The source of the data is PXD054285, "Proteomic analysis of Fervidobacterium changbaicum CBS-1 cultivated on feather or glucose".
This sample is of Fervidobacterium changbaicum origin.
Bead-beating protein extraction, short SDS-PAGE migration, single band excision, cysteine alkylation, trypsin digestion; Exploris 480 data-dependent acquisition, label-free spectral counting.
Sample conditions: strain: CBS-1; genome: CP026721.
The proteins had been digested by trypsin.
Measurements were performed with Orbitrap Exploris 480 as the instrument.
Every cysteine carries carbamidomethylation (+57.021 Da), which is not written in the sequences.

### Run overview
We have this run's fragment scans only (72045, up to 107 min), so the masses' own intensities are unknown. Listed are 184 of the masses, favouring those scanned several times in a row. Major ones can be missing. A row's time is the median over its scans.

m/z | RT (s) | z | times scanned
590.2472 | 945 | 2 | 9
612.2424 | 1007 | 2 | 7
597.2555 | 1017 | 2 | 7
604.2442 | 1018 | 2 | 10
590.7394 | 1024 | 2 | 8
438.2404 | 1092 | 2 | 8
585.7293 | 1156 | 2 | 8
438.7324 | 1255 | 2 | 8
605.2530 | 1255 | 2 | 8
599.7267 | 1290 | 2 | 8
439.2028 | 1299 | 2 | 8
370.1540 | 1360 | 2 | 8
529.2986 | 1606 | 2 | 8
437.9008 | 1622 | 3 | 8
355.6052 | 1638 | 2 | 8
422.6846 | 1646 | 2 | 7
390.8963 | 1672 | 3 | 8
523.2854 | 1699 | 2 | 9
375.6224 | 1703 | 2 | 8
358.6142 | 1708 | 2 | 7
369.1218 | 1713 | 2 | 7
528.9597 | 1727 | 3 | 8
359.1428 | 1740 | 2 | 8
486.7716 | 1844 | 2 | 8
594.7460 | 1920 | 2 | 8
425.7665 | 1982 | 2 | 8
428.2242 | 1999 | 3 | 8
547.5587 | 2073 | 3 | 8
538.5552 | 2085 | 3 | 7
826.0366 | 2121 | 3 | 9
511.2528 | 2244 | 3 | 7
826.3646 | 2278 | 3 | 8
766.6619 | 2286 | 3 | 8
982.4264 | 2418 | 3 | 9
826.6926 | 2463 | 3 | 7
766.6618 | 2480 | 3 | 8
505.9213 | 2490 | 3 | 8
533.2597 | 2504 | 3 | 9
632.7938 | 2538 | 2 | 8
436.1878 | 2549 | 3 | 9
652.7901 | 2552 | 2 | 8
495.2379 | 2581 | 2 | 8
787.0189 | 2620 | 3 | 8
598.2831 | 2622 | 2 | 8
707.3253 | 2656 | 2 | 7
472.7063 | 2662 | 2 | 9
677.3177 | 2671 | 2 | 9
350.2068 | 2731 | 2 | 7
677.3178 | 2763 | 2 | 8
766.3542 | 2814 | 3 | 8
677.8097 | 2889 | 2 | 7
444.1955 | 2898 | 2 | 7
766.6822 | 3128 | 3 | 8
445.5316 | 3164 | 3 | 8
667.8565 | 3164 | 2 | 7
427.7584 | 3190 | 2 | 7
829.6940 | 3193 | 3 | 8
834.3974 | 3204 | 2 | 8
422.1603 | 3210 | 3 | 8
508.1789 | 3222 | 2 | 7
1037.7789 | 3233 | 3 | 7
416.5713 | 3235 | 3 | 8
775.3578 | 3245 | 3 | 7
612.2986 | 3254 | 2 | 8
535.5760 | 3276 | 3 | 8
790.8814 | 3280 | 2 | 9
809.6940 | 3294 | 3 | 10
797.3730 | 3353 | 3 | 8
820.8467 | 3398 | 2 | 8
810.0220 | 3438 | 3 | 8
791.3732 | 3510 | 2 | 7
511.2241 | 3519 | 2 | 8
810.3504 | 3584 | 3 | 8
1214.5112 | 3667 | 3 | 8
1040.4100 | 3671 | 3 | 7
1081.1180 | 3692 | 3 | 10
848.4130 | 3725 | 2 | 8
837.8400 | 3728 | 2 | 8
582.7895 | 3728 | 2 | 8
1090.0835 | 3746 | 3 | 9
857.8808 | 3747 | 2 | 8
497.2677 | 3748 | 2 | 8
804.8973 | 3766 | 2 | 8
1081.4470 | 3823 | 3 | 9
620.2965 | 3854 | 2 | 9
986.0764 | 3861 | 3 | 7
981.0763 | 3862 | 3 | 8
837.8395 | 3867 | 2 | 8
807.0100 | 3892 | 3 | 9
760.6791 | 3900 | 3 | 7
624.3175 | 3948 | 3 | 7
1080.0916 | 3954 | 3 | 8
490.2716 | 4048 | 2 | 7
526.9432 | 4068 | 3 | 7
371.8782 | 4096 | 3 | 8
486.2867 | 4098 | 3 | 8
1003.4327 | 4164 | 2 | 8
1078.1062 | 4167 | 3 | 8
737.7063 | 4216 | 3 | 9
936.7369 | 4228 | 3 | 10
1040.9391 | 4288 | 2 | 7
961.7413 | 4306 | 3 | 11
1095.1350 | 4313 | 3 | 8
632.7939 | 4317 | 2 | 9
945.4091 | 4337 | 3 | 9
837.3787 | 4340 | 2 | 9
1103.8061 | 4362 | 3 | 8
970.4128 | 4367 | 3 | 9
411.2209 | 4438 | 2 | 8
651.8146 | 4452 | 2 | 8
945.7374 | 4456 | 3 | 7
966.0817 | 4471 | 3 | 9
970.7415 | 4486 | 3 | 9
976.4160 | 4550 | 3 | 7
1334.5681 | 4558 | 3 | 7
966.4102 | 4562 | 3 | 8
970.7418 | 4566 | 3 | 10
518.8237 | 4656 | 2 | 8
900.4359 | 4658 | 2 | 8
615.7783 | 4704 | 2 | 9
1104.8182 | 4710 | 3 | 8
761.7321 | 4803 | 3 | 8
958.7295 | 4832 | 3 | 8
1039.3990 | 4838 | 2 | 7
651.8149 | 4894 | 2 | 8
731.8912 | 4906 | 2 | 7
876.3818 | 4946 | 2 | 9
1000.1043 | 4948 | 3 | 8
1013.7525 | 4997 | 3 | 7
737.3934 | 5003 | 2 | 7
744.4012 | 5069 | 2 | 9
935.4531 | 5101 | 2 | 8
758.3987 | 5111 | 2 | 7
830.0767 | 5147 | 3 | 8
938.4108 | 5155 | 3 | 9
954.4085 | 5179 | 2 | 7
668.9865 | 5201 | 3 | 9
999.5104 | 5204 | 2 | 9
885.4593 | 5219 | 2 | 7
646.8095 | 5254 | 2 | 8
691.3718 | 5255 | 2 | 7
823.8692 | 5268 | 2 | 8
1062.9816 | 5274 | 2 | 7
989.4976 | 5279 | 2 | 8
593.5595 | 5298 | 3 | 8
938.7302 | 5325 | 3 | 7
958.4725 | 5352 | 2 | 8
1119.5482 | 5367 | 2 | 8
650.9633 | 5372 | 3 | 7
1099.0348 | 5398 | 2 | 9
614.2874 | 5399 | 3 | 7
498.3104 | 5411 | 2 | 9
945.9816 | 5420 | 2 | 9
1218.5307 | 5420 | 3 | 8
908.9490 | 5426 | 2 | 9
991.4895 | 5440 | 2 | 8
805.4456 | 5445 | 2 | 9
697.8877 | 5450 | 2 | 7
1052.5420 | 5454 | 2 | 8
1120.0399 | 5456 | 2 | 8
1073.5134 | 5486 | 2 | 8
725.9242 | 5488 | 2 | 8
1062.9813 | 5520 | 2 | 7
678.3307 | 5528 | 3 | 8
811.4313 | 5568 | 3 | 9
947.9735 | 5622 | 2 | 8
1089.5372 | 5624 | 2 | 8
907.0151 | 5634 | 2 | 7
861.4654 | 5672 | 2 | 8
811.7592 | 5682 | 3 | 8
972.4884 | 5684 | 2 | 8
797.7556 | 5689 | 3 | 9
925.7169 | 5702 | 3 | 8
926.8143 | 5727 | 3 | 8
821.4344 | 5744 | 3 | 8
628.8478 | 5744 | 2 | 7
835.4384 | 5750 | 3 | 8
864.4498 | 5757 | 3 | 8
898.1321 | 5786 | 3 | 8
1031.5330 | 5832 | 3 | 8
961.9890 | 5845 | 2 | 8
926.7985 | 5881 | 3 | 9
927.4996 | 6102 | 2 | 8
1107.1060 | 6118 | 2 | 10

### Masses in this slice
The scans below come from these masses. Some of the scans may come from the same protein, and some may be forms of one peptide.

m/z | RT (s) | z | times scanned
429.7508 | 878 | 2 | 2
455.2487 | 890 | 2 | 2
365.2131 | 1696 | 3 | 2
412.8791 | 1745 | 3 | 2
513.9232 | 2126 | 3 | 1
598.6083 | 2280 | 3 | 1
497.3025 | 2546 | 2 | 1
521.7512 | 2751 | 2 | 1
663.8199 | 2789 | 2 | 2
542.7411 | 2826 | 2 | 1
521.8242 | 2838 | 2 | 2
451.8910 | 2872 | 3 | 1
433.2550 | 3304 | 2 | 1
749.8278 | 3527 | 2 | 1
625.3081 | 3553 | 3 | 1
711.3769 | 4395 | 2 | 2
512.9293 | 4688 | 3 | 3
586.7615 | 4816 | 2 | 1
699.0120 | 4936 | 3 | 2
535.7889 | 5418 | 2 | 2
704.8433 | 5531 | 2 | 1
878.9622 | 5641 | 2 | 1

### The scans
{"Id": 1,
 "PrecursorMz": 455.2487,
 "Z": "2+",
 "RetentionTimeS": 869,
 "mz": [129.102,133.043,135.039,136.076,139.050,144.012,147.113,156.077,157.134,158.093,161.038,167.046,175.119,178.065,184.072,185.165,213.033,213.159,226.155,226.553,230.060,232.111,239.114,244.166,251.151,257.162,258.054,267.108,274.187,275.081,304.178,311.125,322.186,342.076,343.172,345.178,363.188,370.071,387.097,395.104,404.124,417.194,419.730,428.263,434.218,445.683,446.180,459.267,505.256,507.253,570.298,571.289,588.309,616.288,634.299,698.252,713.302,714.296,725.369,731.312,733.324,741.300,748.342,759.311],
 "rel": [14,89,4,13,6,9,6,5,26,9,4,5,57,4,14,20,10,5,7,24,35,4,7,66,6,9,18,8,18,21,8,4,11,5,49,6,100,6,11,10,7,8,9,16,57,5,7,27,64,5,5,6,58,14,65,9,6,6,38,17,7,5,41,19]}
Assignments: y1 +R = 175.119; y4 +NGI = 459.267; y5 +E = 588.309; y6 +H = 725.369; y6++ = 363.188; y7++ +L = 419.730; b3 +ALH = 322.186; y1-NH3 = 158.093; y5-H2O = 570.298; y5-NH3 = 571.289; b3-H2O = 304.178; a2 = 157.134
Rank 1: ALHENGIR (near certain, 99%)

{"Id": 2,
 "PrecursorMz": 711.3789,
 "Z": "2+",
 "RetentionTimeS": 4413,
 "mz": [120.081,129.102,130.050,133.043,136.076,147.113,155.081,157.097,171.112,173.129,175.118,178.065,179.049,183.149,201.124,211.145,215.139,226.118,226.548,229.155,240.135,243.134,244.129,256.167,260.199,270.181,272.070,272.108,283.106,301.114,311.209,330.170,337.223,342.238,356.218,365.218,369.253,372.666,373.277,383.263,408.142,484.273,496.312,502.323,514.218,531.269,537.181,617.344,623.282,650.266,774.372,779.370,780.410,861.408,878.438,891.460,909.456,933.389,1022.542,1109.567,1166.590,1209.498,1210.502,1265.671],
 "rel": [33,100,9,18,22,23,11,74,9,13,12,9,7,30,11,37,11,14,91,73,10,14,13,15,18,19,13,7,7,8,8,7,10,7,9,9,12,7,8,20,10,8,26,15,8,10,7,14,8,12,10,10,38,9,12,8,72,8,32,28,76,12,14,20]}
Assignments: y1 +K = 147.113; y2 +I = 260.199; y3 +I = 373.277; y4 +E = 502.323; y5 +D = 617.344; y6 +Y = 780.410; y7 +E = 909.456; y8 +I = 1022.542; y9 +S = 1109.567; y10 +G = 1166.590; y11 +V = 1265.671; b2 +GV = 157.097; b3 +V = 256.167; y7-H2O = 891.460; a2 = 129.102; internal SI-CO = 173.129; internal SI = 201.124; internal IE-CO = 215.139; internal VGS-H2O = 226.118; internal IE = 243.134; internal VGS = 244.129; internal EII = 356.218; internal EYD = 408.142; internal EYDE = 537.181; imm Y = 136.076
Rank 1: GVVGSIEYDEIIK (near certain, 99%)

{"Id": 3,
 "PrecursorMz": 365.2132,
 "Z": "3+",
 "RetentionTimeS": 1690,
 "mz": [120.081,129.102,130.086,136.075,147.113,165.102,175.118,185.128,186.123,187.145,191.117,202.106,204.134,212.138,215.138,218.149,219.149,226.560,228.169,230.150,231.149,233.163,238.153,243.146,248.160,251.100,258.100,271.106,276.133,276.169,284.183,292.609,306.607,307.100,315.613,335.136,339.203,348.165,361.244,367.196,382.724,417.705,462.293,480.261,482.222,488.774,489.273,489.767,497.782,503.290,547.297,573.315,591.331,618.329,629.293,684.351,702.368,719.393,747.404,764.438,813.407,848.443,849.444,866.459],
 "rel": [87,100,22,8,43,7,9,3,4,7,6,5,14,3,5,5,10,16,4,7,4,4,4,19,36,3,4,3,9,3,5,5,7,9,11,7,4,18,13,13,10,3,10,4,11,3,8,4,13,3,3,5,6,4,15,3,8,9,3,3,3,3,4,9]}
Assignments: y1 +K = 147.113; y2 +T = 248.160; y3 +L = 361.244; y4 +T = 462.293; y5 +E = 591.331; y6 +Q = 719.393; y7 +F = 866.459; y8++ +K = 497.782; b2 +VK = 228.169; b6++ = 367.196; y1-H2O = 129.102; y1-NH3 = 130.086; y2-H2O = 230.150; y6-NH3 = 702.368; y7-H2O = 848.443; y8-H2O++ = 488.774; y8-NH3++ = 489.273; b4-H2O++ = 243.146; internal TL-CO = 187.145; internal TL = 215.138; internal FQ = 276.133; internal KF = 276.169; imm F = 120.081; y7-H2O isotope = 849.444
Rank 1: VKFQETLTK (near certain, 99%)

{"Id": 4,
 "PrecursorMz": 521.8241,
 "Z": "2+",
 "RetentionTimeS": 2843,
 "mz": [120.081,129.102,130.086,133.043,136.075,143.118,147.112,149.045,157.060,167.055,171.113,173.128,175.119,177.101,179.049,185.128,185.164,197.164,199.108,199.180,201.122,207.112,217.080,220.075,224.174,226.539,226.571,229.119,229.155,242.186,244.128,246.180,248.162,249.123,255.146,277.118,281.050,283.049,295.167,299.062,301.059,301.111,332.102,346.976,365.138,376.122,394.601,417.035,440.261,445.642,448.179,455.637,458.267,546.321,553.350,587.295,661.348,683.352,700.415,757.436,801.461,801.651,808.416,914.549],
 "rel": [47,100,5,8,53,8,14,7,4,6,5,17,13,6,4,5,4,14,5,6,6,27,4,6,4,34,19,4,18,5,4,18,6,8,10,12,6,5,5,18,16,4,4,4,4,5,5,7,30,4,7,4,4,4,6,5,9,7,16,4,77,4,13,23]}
Assignments: y1 +R = 175.119; y4 +PAP = 440.261; y5 +L = 553.350; y6 +F = 700.415; y7 +T = 801.461; y8 +I = 914.549; b2 +KI = 242.186; y2-NH3 = 255.146; b2-H2O = 224.174; imm F = 120.081
Rank 1: KITFLPAPR (near certain, 99%)

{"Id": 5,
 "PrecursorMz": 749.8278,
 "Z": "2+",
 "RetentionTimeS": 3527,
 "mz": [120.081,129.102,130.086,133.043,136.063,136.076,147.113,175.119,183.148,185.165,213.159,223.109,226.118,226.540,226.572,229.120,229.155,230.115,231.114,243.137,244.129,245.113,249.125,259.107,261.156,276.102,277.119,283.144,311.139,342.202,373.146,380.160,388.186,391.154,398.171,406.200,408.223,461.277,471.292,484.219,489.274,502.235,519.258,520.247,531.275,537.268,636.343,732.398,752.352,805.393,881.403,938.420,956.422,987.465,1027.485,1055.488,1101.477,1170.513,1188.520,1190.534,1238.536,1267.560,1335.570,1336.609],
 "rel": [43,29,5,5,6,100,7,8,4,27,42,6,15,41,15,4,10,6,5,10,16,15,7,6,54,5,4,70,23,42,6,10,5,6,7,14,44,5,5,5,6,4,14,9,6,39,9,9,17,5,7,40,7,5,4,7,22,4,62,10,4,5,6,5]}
Assignments: y6 = 752.352; y7 +E = 881.403; y8 +G = 938.420; y9 +Y = 1101.477; y10 +S = 1188.520; y11 +F = 1335.570; b2 +YF = 311.139; b3 +S = 398.171; y10-H2O = 1170.513; b3-H2O = 380.160; a2 = 283.144; internal YREA = 520.247; imm F = 120.081; imm Y = 136.076
Rank 1: YFSYGEYREAVD (near certain, 98%)

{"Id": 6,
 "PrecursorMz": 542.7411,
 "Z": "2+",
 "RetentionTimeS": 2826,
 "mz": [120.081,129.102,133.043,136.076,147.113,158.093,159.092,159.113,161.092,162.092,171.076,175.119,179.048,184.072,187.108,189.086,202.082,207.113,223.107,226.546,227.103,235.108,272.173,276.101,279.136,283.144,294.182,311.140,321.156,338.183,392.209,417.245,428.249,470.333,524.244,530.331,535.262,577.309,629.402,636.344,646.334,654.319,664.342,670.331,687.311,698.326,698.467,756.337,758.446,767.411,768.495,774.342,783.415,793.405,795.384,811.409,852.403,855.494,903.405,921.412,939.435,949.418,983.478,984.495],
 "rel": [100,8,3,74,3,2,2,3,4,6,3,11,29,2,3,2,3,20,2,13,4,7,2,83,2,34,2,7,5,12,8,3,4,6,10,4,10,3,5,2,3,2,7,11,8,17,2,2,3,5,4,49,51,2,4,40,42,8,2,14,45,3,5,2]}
Relative to scan 5, the neutral mass is about 414.17 Da lighter. Shared peaks include scan 5's b2. Shifted by that mass: that scan's y6 to 338.183 (y2 here), y8 to 524.244 (y4 here), y9 to 687.311 (y5 here), y10 to 774.342 (y6 here), y11 to 921.412 (y7 here).
Assignments: y1 +R = 175.119; y2 +Y = 338.183; y4 +GE = 524.244; y5 +Y = 687.311; y6 +S = 774.342; y7 +F = 921.412; b2 +YF = 311.140; y1-NH3 = 158.093; y2-NH3 = 321.156; y6-H2O = 756.337; y7-H2O = 903.405; a2 = 283.144; imm F = 120.081; imm Y = 136.076
Rank 1: YFSYGEYR (near certain, 99%)

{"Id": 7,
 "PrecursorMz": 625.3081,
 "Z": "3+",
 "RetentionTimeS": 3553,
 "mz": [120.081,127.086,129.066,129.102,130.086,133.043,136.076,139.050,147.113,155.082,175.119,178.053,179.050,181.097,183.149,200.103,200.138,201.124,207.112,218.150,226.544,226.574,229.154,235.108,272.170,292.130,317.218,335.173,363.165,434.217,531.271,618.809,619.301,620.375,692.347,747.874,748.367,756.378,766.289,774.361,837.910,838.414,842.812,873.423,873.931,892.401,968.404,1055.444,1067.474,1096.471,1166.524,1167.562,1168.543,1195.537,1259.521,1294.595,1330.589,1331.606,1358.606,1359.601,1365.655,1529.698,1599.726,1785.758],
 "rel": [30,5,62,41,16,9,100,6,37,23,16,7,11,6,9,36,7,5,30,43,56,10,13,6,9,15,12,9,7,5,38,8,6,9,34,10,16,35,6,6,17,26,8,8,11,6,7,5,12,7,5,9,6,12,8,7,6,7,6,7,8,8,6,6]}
Assignments: y1 +K = 147.113; y2 +A = 218.150; y3 +V = 317.218; y6 +FGV = 620.375; y11++ = 618.809; y12++ +F = 692.347; y13++ +Q = 756.378; y14++ +Y = 837.910; y15++ +A = 873.423; b2 +GA = 129.066; b3 +A = 200.103; b4 +Y = 363.165; y1-H2O = 129.102; y1-NH3 = 130.086; y2-H2O = 200.138; y2-NH3 = 201.124; a4 = 335.173; prec-H2O+++ = 619.301; internal AY-CO = 207.112; internal AY = 235.108; internal YQ = 292.130; imm F = 120.081; imm Y = 136.076; y14++ isotope = 838.414; y15++ isotope = 873.931
Rank 1: GAAYQFTERDDFGVVAK (near certain, 99%)

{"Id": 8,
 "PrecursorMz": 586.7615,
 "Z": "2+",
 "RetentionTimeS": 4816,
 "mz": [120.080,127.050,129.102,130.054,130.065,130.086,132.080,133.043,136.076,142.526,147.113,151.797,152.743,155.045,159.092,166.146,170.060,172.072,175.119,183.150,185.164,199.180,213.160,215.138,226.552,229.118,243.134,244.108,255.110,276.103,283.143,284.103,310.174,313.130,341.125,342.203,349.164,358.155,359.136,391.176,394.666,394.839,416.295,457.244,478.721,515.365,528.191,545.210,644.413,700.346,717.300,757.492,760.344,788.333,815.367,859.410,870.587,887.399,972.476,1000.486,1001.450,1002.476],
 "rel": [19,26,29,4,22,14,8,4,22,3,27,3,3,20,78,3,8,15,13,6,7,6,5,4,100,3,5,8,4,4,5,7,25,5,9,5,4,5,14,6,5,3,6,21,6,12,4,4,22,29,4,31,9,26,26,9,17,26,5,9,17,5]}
Assignments: y1 +K = 147.113; y2 +Y = 310.174; y3 +F = 457.244; y5 +GW = 700.346; y6 +D = 815.367; y7 +W = 1001.450; b2 +GN = 172.072; y1-H2O = 129.102; y1-NH3 = 130.086; b2-NH3 = 155.045; b3-NH3 = 341.125; internal WDG = 359.136; internal GWF = 391.176; imm F = 120.080; imm Y = 136.076; imm W = 159.092
Rank 1: GNWDGWFYK (near certain, 99%)

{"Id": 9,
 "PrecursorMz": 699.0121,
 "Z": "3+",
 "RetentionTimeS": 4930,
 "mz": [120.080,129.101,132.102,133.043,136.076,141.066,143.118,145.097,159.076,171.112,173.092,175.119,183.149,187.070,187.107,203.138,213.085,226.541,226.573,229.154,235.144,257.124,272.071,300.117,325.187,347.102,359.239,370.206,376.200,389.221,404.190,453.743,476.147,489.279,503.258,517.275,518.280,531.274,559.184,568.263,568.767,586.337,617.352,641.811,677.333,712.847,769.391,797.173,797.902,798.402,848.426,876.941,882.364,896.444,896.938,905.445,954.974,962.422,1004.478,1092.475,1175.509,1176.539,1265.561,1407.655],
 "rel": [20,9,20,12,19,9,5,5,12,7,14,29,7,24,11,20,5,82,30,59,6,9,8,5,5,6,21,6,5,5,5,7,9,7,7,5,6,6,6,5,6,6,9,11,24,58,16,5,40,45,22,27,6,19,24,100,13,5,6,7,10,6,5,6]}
Assignments: y1 +R = 175.119; y3 +AL = 359.239; y6++ +FRD = 389.221; y7++ +E = 453.743; y10++ +FND = 641.811; y11++ +A = 677.333; y12++ +A = 712.847; y13++ +I = 769.391; y14++ +G = 797.902; y15++ +T = 848.426; y16++ +G = 876.941; y17++ +G = 905.445; y18++ +V = 954.974; b2 +AD = 187.070; y8-NH3 = 1004.478; y12-NH3 = 1407.655; y17-H2O++ = 896.444; y17-NH3++ = 896.938; a2 = 159.076; internal GI-CO = 143.118; internal GI = 171.112; internal AAFN = 404.190; imm F = 120.080; y14++ isotope = 798.402
Rank 1: ADVGGTGIAAFNDEFRDALR (near certain, 99%)

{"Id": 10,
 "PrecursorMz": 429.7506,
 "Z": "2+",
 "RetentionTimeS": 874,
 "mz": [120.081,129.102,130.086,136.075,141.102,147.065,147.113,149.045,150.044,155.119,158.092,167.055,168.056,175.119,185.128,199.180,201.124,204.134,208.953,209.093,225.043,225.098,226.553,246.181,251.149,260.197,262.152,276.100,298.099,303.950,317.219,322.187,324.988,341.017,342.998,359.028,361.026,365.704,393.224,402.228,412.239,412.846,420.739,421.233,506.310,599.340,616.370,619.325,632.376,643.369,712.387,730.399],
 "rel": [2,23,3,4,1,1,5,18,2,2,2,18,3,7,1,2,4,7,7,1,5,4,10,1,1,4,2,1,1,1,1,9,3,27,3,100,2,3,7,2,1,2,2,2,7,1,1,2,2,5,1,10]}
Assignments: y1 +R = 175.119; y2 +F = 322.187; y3 +A = 393.224; y4 +I = 506.310; y5 +H = 643.369; y6 +S = 730.399; y6++ = 365.704; y1-NH3 = 158.092; y6-H2O = 712.387; prec-NH3++ = 421.233; imm F = 120.081
Rank 1: KSHIAFR (near certain, 99%)

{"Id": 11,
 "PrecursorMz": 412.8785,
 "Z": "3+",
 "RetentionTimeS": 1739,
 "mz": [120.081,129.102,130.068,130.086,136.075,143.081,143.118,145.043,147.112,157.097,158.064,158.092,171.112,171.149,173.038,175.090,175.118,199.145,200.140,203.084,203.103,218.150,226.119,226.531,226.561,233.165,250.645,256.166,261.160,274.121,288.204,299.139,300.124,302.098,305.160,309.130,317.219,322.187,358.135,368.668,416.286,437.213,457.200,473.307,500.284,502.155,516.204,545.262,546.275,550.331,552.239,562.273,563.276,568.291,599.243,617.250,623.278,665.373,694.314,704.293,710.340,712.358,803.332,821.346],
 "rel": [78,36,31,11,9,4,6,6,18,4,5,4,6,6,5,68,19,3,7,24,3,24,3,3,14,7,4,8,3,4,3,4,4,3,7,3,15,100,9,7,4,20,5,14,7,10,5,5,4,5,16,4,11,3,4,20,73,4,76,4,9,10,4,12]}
Against scan 7, this peptide measures about 637.29 Da lighter. The peaks in common include scan 7's y1, y2 and y3.
Assignments: y1 +K = 147.112; y2 +A = 218.150; y3 +V = 317.219; y4 +V = 416.286; y5 +G = 473.307; y10++ = 568.291; b5 = 617.250; b5++ = 309.130; b7 +FG = 821.346; y1-H2O = 129.102; y1-NH3 = 130.086; y2-H2O = 200.140; b5-H2O = 599.243; b5-H2O++ = 300.124; b7-H2O = 803.332; a2 = 203.103; internal GVV = 256.166; internal ERDD = 516.204; imm F = 120.081
Rank 1: TERDDFGVVAK (near certain, 99%)

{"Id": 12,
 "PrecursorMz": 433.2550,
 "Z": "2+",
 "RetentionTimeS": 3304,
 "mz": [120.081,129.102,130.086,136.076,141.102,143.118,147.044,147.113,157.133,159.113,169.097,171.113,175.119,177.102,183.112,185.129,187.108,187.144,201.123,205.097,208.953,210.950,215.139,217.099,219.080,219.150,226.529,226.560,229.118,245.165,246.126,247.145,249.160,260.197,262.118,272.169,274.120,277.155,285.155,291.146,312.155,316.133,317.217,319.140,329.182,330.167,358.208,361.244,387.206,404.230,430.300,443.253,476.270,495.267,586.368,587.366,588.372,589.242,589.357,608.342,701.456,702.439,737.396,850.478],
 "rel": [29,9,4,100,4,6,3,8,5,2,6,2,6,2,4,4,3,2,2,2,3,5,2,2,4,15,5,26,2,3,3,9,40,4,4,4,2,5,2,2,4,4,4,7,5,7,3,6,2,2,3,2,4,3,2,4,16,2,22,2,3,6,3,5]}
Assignments: y1 +K = 147.113; y2 +L = 260.197; y3 +T = 361.244; y4 +D = 476.270; y5 +I = 589.357; y6 +I = 702.439; b2 +YI = 277.155; y1-H2O = 129.102; y1-NH3 = 130.086; a2 = 249.160; internal TL-CO = 187.144; internal ID-CO = 201.123; internal TL = 215.139; internal ID = 229.118; internal IDT-H2O = 312.155; internal IDT = 330.167; internal IIDT = 443.253; imm Y = 136.076
Rank 1: YIIDTLK (near certain, 99%)
Probably mixed in: YPAILEIHGGPK, charge 3, m/z 432.24; its peaks: y4 = 358.208; y5 = 495.267; y7 = 737.396; y8 = 850.478

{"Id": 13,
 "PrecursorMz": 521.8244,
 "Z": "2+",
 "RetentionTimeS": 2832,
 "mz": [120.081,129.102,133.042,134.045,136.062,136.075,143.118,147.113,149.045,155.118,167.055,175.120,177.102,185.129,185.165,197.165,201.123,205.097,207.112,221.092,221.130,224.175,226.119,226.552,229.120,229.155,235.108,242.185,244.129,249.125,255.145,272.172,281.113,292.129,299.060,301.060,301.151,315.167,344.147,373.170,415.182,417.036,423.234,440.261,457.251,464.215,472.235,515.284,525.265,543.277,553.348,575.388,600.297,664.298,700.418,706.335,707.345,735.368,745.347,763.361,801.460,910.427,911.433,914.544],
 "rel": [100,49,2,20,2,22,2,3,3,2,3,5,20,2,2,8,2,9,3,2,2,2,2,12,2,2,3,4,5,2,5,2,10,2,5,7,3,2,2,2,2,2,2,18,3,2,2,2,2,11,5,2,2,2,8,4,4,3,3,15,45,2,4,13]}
Same precursor as scan 4 and at about the same time. Recurring here: scan 4's b2, y1, y4, y5, y6, y7 and y8.
Assignments: y1 +R = 175.120; y2 +P = 272.172; y4 +PA = 440.261; y5 +L = 553.348; y6 +F = 700.418; y7 +T = 801.460; y8 +I = 914.544; b2 +KI = 242.185; y2-NH3 = 255.145; y4-NH3 = 423.234; b2-H2O = 224.175; internal TF-CO = 221.130; internal TF = 249.125; imm F = 120.081
Rank 1: KITFLPAPR (near certain, 99%)

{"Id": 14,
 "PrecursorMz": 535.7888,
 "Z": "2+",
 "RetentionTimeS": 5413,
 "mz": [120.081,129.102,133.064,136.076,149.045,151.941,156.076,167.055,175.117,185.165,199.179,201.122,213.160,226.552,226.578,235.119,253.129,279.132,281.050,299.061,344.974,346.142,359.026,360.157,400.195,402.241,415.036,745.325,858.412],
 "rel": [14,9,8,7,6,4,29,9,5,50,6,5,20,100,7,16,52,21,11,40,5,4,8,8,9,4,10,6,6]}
Assignments: y1 +H = 156.076; y2 +P = 253.129; y3 +F = 400.195; y6 +DMV = 745.325; y7 +L = 858.412; b2 +VI = 213.160; y2-H2O = 235.119; a2 = 185.165; internal DMV = 346.142; internal LDM = 360.157; imm F = 120.081
Rank 1: VILDMVFPH (near certain, 99%)

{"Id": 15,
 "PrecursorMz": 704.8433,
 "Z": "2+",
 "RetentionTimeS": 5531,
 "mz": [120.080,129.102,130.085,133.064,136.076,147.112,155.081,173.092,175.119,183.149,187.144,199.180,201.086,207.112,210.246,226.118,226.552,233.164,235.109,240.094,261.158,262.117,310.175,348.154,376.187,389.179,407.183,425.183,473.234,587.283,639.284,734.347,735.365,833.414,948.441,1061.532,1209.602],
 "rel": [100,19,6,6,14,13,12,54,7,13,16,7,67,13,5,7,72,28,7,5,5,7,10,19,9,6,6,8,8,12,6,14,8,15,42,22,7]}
Assignments: y1 +K = 147.112; y2 +Y = 310.175; y3 +Y = 473.234; y4 +N = 587.283; y5 +F = 734.347; y6 +V = 833.414; y7 +D = 948.441; y8 +I = 1061.532; b2 +AE = 201.086; b3 +F = 348.154; y1-H2O = 129.102; y1-NH3 = 130.085; a2 = 173.092; internal FI-CO = 233.164; internal FI = 261.158; internal FN = 262.117; internal FID = 376.187; internal FNY = 425.183; imm F = 120.080; imm Y = 136.076
Rank 1: AEFIDVFNYYK (near certain, 99%)

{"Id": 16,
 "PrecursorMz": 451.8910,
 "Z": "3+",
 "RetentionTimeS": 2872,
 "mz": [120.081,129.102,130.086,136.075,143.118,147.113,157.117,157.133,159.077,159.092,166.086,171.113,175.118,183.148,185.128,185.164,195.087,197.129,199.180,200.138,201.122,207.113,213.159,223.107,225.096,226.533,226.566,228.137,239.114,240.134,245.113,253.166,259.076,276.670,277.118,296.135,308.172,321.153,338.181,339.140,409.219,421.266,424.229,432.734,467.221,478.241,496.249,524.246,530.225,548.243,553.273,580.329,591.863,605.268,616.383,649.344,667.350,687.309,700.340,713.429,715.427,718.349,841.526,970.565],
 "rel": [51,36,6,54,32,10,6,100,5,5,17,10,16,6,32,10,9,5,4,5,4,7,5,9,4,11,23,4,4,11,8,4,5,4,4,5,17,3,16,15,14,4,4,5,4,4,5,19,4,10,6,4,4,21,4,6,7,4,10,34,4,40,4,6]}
Relative to scan 6, this peptide measures about 269.18 Da heavier. Recurring here: scan 6's y1, y2, y4 and y5. Shifted by that mass: scan 6's b2 to 580.329 (b4 here).
Assignments: y1 +R = 175.118; y2 +Y = 338.181; y3 +E = 467.221; y4 +G = 524.246; y5 +Y = 687.309; b4 = 580.329; b5 +S = 667.350; y2-NH3 = 321.153; b2-NH3 = 253.166; b5-H2O = 649.344; imm F = 120.081; imm Y = 136.075
Rank 1: IRYFSYGEYR (very likely, 95%)

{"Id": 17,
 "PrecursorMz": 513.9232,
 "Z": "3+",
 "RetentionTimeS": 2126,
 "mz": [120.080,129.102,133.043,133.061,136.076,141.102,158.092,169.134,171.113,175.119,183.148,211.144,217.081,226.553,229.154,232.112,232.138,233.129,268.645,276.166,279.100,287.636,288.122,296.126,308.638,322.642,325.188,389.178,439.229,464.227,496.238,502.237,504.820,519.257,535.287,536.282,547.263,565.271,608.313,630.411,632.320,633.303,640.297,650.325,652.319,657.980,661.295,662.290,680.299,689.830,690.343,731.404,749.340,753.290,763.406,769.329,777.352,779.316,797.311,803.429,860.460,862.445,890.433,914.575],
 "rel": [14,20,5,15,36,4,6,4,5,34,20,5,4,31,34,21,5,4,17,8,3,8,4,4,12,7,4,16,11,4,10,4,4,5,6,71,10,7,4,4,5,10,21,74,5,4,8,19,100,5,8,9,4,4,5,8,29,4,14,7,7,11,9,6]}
Assignments: y1 +R = 175.119; y2 +T = 276.166; y3 +Y = 439.229; y4 +P = 536.282; y4++ = 268.645; y5 +N = 650.325; y6 +I = 763.406; y7 +P = 860.460; b4 = 464.227; b5 +T = 565.271; b6 +D = 680.299; b7 +P = 777.352; b7++ = 389.178; b8 +I = 890.433; y1-NH3 = 158.092; y4-NH3 = 519.257; y5-H2O = 632.320; y5-NH3 = 633.303; b5-H2O = 547.263; b6-H2O = 662.290; a8 = 862.445; internal PI-CO = 183.148; internal PI = 211.144; internal TD = 217.081; internal PIN = 325.188; imm Y = 136.076
Rank 1: GRYSTDPINPYTR (near certain, 99%)

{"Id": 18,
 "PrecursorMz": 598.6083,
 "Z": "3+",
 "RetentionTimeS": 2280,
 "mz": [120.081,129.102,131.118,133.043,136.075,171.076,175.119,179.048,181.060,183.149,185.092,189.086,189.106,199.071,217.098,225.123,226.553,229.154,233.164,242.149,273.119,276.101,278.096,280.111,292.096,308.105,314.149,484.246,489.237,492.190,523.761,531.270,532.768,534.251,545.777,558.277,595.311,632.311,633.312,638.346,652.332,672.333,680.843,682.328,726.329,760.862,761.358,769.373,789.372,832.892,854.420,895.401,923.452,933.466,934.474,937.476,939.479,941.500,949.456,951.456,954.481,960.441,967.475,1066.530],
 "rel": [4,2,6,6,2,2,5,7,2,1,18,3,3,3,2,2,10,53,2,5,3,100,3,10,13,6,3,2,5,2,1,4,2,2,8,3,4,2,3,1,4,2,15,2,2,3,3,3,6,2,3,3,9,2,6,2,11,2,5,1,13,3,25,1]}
Assignments: y1 +R = 175.119; y4 +PMM = 534.251; y8++ = 489.237; y9++ +I = 545.777; y10++ +V = 595.311; y11++ +N = 652.332; y12++ +G = 680.843; y13++ +C = 760.862; y14++ +G = 789.372; y15++ +S = 832.892; y8-NH3 = 960.441; y12-NH3++ = 672.333; b2-H2O = 199.071; a2 = 189.086; imm C(cam) = 133.043; y13++ isotope = 761.358
Rank 1: ESGCGNVIASERPMMR (very likely, 90%)

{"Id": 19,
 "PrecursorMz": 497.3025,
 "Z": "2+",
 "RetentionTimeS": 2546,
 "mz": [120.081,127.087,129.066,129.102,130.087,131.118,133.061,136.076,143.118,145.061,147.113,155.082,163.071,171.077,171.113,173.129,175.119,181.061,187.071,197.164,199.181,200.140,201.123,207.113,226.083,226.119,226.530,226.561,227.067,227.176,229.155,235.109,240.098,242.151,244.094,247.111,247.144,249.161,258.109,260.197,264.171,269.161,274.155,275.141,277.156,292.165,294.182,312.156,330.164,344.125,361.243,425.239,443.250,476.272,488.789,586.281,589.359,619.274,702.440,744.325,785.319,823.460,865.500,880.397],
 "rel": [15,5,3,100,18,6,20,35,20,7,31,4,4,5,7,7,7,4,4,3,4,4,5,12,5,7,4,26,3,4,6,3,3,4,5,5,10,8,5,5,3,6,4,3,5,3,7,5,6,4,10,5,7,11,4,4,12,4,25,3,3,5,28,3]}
Compared with scan 12, this peptide measures about 128.10 Da heavier. The peaks in common include that scan's y1, y2, y3, y4, y5 and y6.
Assignments: y1 +K = 147.113; y2 +L = 260.197; y3 +T = 361.243; y4 +D = 476.272; y5 +I = 589.359; y6 +I = 702.440; y7 +Y = 865.500; b2 +KY = 292.165; y1-H2O = 129.102; y1-NH3 = 130.087; b2-H2O = 274.155; b2-NH3 = 275.141; a2 = 264.171; prec-NH3++ = 488.789; internal IDT-H2O = 312.156; internal IDT = 330.164; internal IIDT = 443.250; imm Y = 136.076
Rank 1: KYIIDTLK (near certain, 99%)

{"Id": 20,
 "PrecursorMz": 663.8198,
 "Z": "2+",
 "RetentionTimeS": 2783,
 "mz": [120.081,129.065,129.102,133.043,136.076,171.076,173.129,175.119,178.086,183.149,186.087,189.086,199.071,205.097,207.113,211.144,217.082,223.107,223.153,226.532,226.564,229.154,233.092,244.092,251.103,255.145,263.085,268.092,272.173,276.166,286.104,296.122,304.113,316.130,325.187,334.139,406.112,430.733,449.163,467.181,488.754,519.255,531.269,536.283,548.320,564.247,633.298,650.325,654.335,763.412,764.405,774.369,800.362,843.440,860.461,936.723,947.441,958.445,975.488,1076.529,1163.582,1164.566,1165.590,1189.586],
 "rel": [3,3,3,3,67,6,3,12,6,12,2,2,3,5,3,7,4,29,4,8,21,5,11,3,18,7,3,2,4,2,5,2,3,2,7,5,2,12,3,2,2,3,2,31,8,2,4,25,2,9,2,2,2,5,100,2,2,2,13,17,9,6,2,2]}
Against scan 17, the neutral mass is about 213.12 Da lighter. Recurring here: scan 17's y1, y2, y4, y5, y6 and y7. Shifted by that mass: that scan's b4 to 251.103 (b2 here), b6 to 467.181 (b4 here).
Assignments: y1 +R = 175.119; y2 +T = 276.166; y4 +PY = 536.283; y5 +N = 650.325; y6 +I = 763.412; y7 +P = 860.461; y7++ = 430.733; y8 +D = 975.488; y9 +T = 1076.529; y10 +S = 1163.582; b2 +YS = 251.103; b4 +TD = 467.181; y4-NH3 = 519.255; y5-NH3 = 633.298; y7-NH3 = 843.440; b2-H2O = 233.092; b3-H2O = 334.139; b4-H2O = 449.163; a2 = 223.107; internal ST-H2O = 171.076; internal PI-CO = 183.149; internal ST = 189.086; internal TD-H2O = 199.071; internal PI = 211.144; internal TD = 217.082; internal STD-H2O = 286.104; internal STD = 304.113; internal PIN = 325.187; imm Y = 136.076
Rank 1: YSTDPINPYTR (near certain, 99%)

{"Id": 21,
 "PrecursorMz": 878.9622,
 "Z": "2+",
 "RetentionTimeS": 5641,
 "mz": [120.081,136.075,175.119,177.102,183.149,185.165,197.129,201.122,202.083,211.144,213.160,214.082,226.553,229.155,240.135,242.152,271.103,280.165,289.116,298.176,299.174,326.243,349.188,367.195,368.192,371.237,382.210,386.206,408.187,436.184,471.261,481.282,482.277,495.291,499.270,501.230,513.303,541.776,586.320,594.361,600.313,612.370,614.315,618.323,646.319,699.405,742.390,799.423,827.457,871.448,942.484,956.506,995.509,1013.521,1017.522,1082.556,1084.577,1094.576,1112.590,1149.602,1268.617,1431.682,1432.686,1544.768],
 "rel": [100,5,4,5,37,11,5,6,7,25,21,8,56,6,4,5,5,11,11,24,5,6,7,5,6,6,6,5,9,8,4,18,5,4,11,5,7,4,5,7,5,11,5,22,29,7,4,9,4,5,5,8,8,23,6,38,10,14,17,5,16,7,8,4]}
Assignments: y1 +R = 175.119; y3 +PV = 371.237; y7 = 742.390; y8 +G = 799.423; y10 +PW = 1082.556; y10++ = 541.776; y12 +GE = 1268.617; y13 +Y = 1431.682; y14 +L = 1544.768; b2 +VL = 213.160; b3 +L = 326.243; y5-NH3 = 482.277; a2 = 185.165; imm Y = 136.075; y13 isotope = 1432.686
Rank 1: VLLYGEPWGGWGAPVR (near certain, 99%)

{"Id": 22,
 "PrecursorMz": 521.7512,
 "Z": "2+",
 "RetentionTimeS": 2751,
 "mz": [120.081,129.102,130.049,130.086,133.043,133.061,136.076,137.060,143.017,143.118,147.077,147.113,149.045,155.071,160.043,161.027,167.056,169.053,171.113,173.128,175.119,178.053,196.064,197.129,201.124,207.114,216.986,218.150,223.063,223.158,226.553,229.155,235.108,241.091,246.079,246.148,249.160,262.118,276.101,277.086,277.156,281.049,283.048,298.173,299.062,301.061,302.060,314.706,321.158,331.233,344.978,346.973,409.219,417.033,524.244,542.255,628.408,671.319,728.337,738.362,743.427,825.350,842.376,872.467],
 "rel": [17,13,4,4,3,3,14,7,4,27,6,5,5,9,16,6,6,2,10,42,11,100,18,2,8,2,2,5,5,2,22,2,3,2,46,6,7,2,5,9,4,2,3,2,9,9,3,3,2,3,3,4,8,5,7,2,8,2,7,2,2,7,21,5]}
Assignments: y1 +R = 175.119; y3 +YA = 409.219; y4 +D = 524.244; y5 +F = 671.319; y6 +G = 728.337; y7 +N = 842.376; b2 +SI = 201.124; y7-NH3 = 825.350; a2 = 173.128; imm F = 120.081; imm Y = 136.076
Rank 1: SINGFDYAR (very likely, 90%)

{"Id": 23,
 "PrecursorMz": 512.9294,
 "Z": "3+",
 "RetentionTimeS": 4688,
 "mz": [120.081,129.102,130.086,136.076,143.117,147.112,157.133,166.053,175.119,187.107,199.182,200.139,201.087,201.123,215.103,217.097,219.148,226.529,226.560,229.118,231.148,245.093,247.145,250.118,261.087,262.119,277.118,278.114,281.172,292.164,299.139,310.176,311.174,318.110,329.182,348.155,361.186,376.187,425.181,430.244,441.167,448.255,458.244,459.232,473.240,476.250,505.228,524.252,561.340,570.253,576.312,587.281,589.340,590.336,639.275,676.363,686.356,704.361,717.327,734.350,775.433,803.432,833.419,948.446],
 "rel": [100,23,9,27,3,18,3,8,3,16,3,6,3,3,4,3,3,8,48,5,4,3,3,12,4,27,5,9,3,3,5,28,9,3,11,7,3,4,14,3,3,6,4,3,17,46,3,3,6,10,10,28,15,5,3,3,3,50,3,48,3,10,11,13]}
Compared with scan 15, this peptide measures about 128.09 Da heavier. The peaks in common include that scan's y1, y2, y3, y4, y5, y6 and y7. Shifted by that mass: that scan's b2 to 329.182 (b3 here), b3 to 476.250 (b4 here).
Assignments: y1 +K = 147.112; y2 +Y = 310.176; y3 +Y = 473.240; y4 +N = 587.281; y5 +F = 734.350; y6 +V = 833.419; y7 +D = 948.446; b2 +KA = 200.139; b3 +E = 329.182; b4 +F = 476.250; b5 +I = 589.340; b6 +D = 704.361; b7 +V = 803.432; y1-H2O = 129.102; y1-NH3 = 130.086; y2-H2O = 292.164; y4-NH3 = 570.253; y5-NH3 = 717.327; b3-H2O = 311.174; b4-H2O = 458.244; b6-H2O = 686.356; a4 = 448.255; a5 = 561.340; a6 = 676.363; a7 = 775.433; internal DV-CO = 187.107; internal AE = 201.087; internal ID-CO = 201.123; internal DV = 215.103; internal VF-CO = 219.148; internal ID = 229.118; internal VF = 247.145; internal NY-CO = 250.118; internal FN = 262.119; internal EF = 277.118; internal NY = 278.114; internal AEF = 348.155; internal VFN = 361.186; internal FID = 376.187; internal FNY = 425.181; internal EFID = 505.228; internal VFNY = 524.252; imm F = 120.081; imm Y = 136.076
Rank 1: KAEFIDVFNYYK (near certain, 99%)

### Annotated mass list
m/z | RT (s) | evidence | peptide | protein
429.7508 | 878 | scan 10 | KSHIAFR | pulA
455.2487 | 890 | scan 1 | ALHENGIR | pulA
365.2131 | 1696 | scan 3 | VKFQETLTK | pulA
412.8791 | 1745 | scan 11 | TERDDFGVVAK | pulA
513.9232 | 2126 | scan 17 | GRYSTDPINPYTR | pulA
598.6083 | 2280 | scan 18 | ESGCGNVIASERPMMR | pulA
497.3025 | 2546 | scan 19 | KYIIDTLK | pulA
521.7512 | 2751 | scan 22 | SINGFDYAR | pulA
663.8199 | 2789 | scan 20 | YSTDPINPYTR | pulA
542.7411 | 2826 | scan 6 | YFSYGEYR | pulA
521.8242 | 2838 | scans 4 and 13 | KITFLPAPR | pulA
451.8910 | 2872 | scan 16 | IRYFSYGEYR | pulA
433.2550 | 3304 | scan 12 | YIIDTLK | pulA
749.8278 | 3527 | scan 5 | YFSYGEYREAVD | pulA
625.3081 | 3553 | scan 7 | GAAYQFTERDDFGVVAK | pulA
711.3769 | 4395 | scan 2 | GVVGSIEYDEIIK | pulA
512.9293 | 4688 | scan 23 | KAEFIDVFNYYK | pulA
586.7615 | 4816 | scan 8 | GNWDGWFYK | pulA
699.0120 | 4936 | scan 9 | ADVGGTGIAAFNDEFRDALR | pulA
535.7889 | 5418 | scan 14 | VILDMVFPH | pulA
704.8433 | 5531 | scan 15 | AEFIDVFNYYK | pulA
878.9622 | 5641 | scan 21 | VLLYGEPWGGWGAPVR | pulA

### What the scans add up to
- Scans 1, 2, 3, 4, 5, 6, 7, 8, 9, 10, 11, 12, 13, 14, 15, 16, 17, 18, 19, 20, 21, 22 and 23: 22 peptides of pullulanase (pulA, A0ABX5QSC7). These scans cover residues 60-85, 287-309, 438-450, 460-476, 506-529, 567-582, 586-605, 630-642, 726-746, 753-759 and 769-777 of its 849 residues.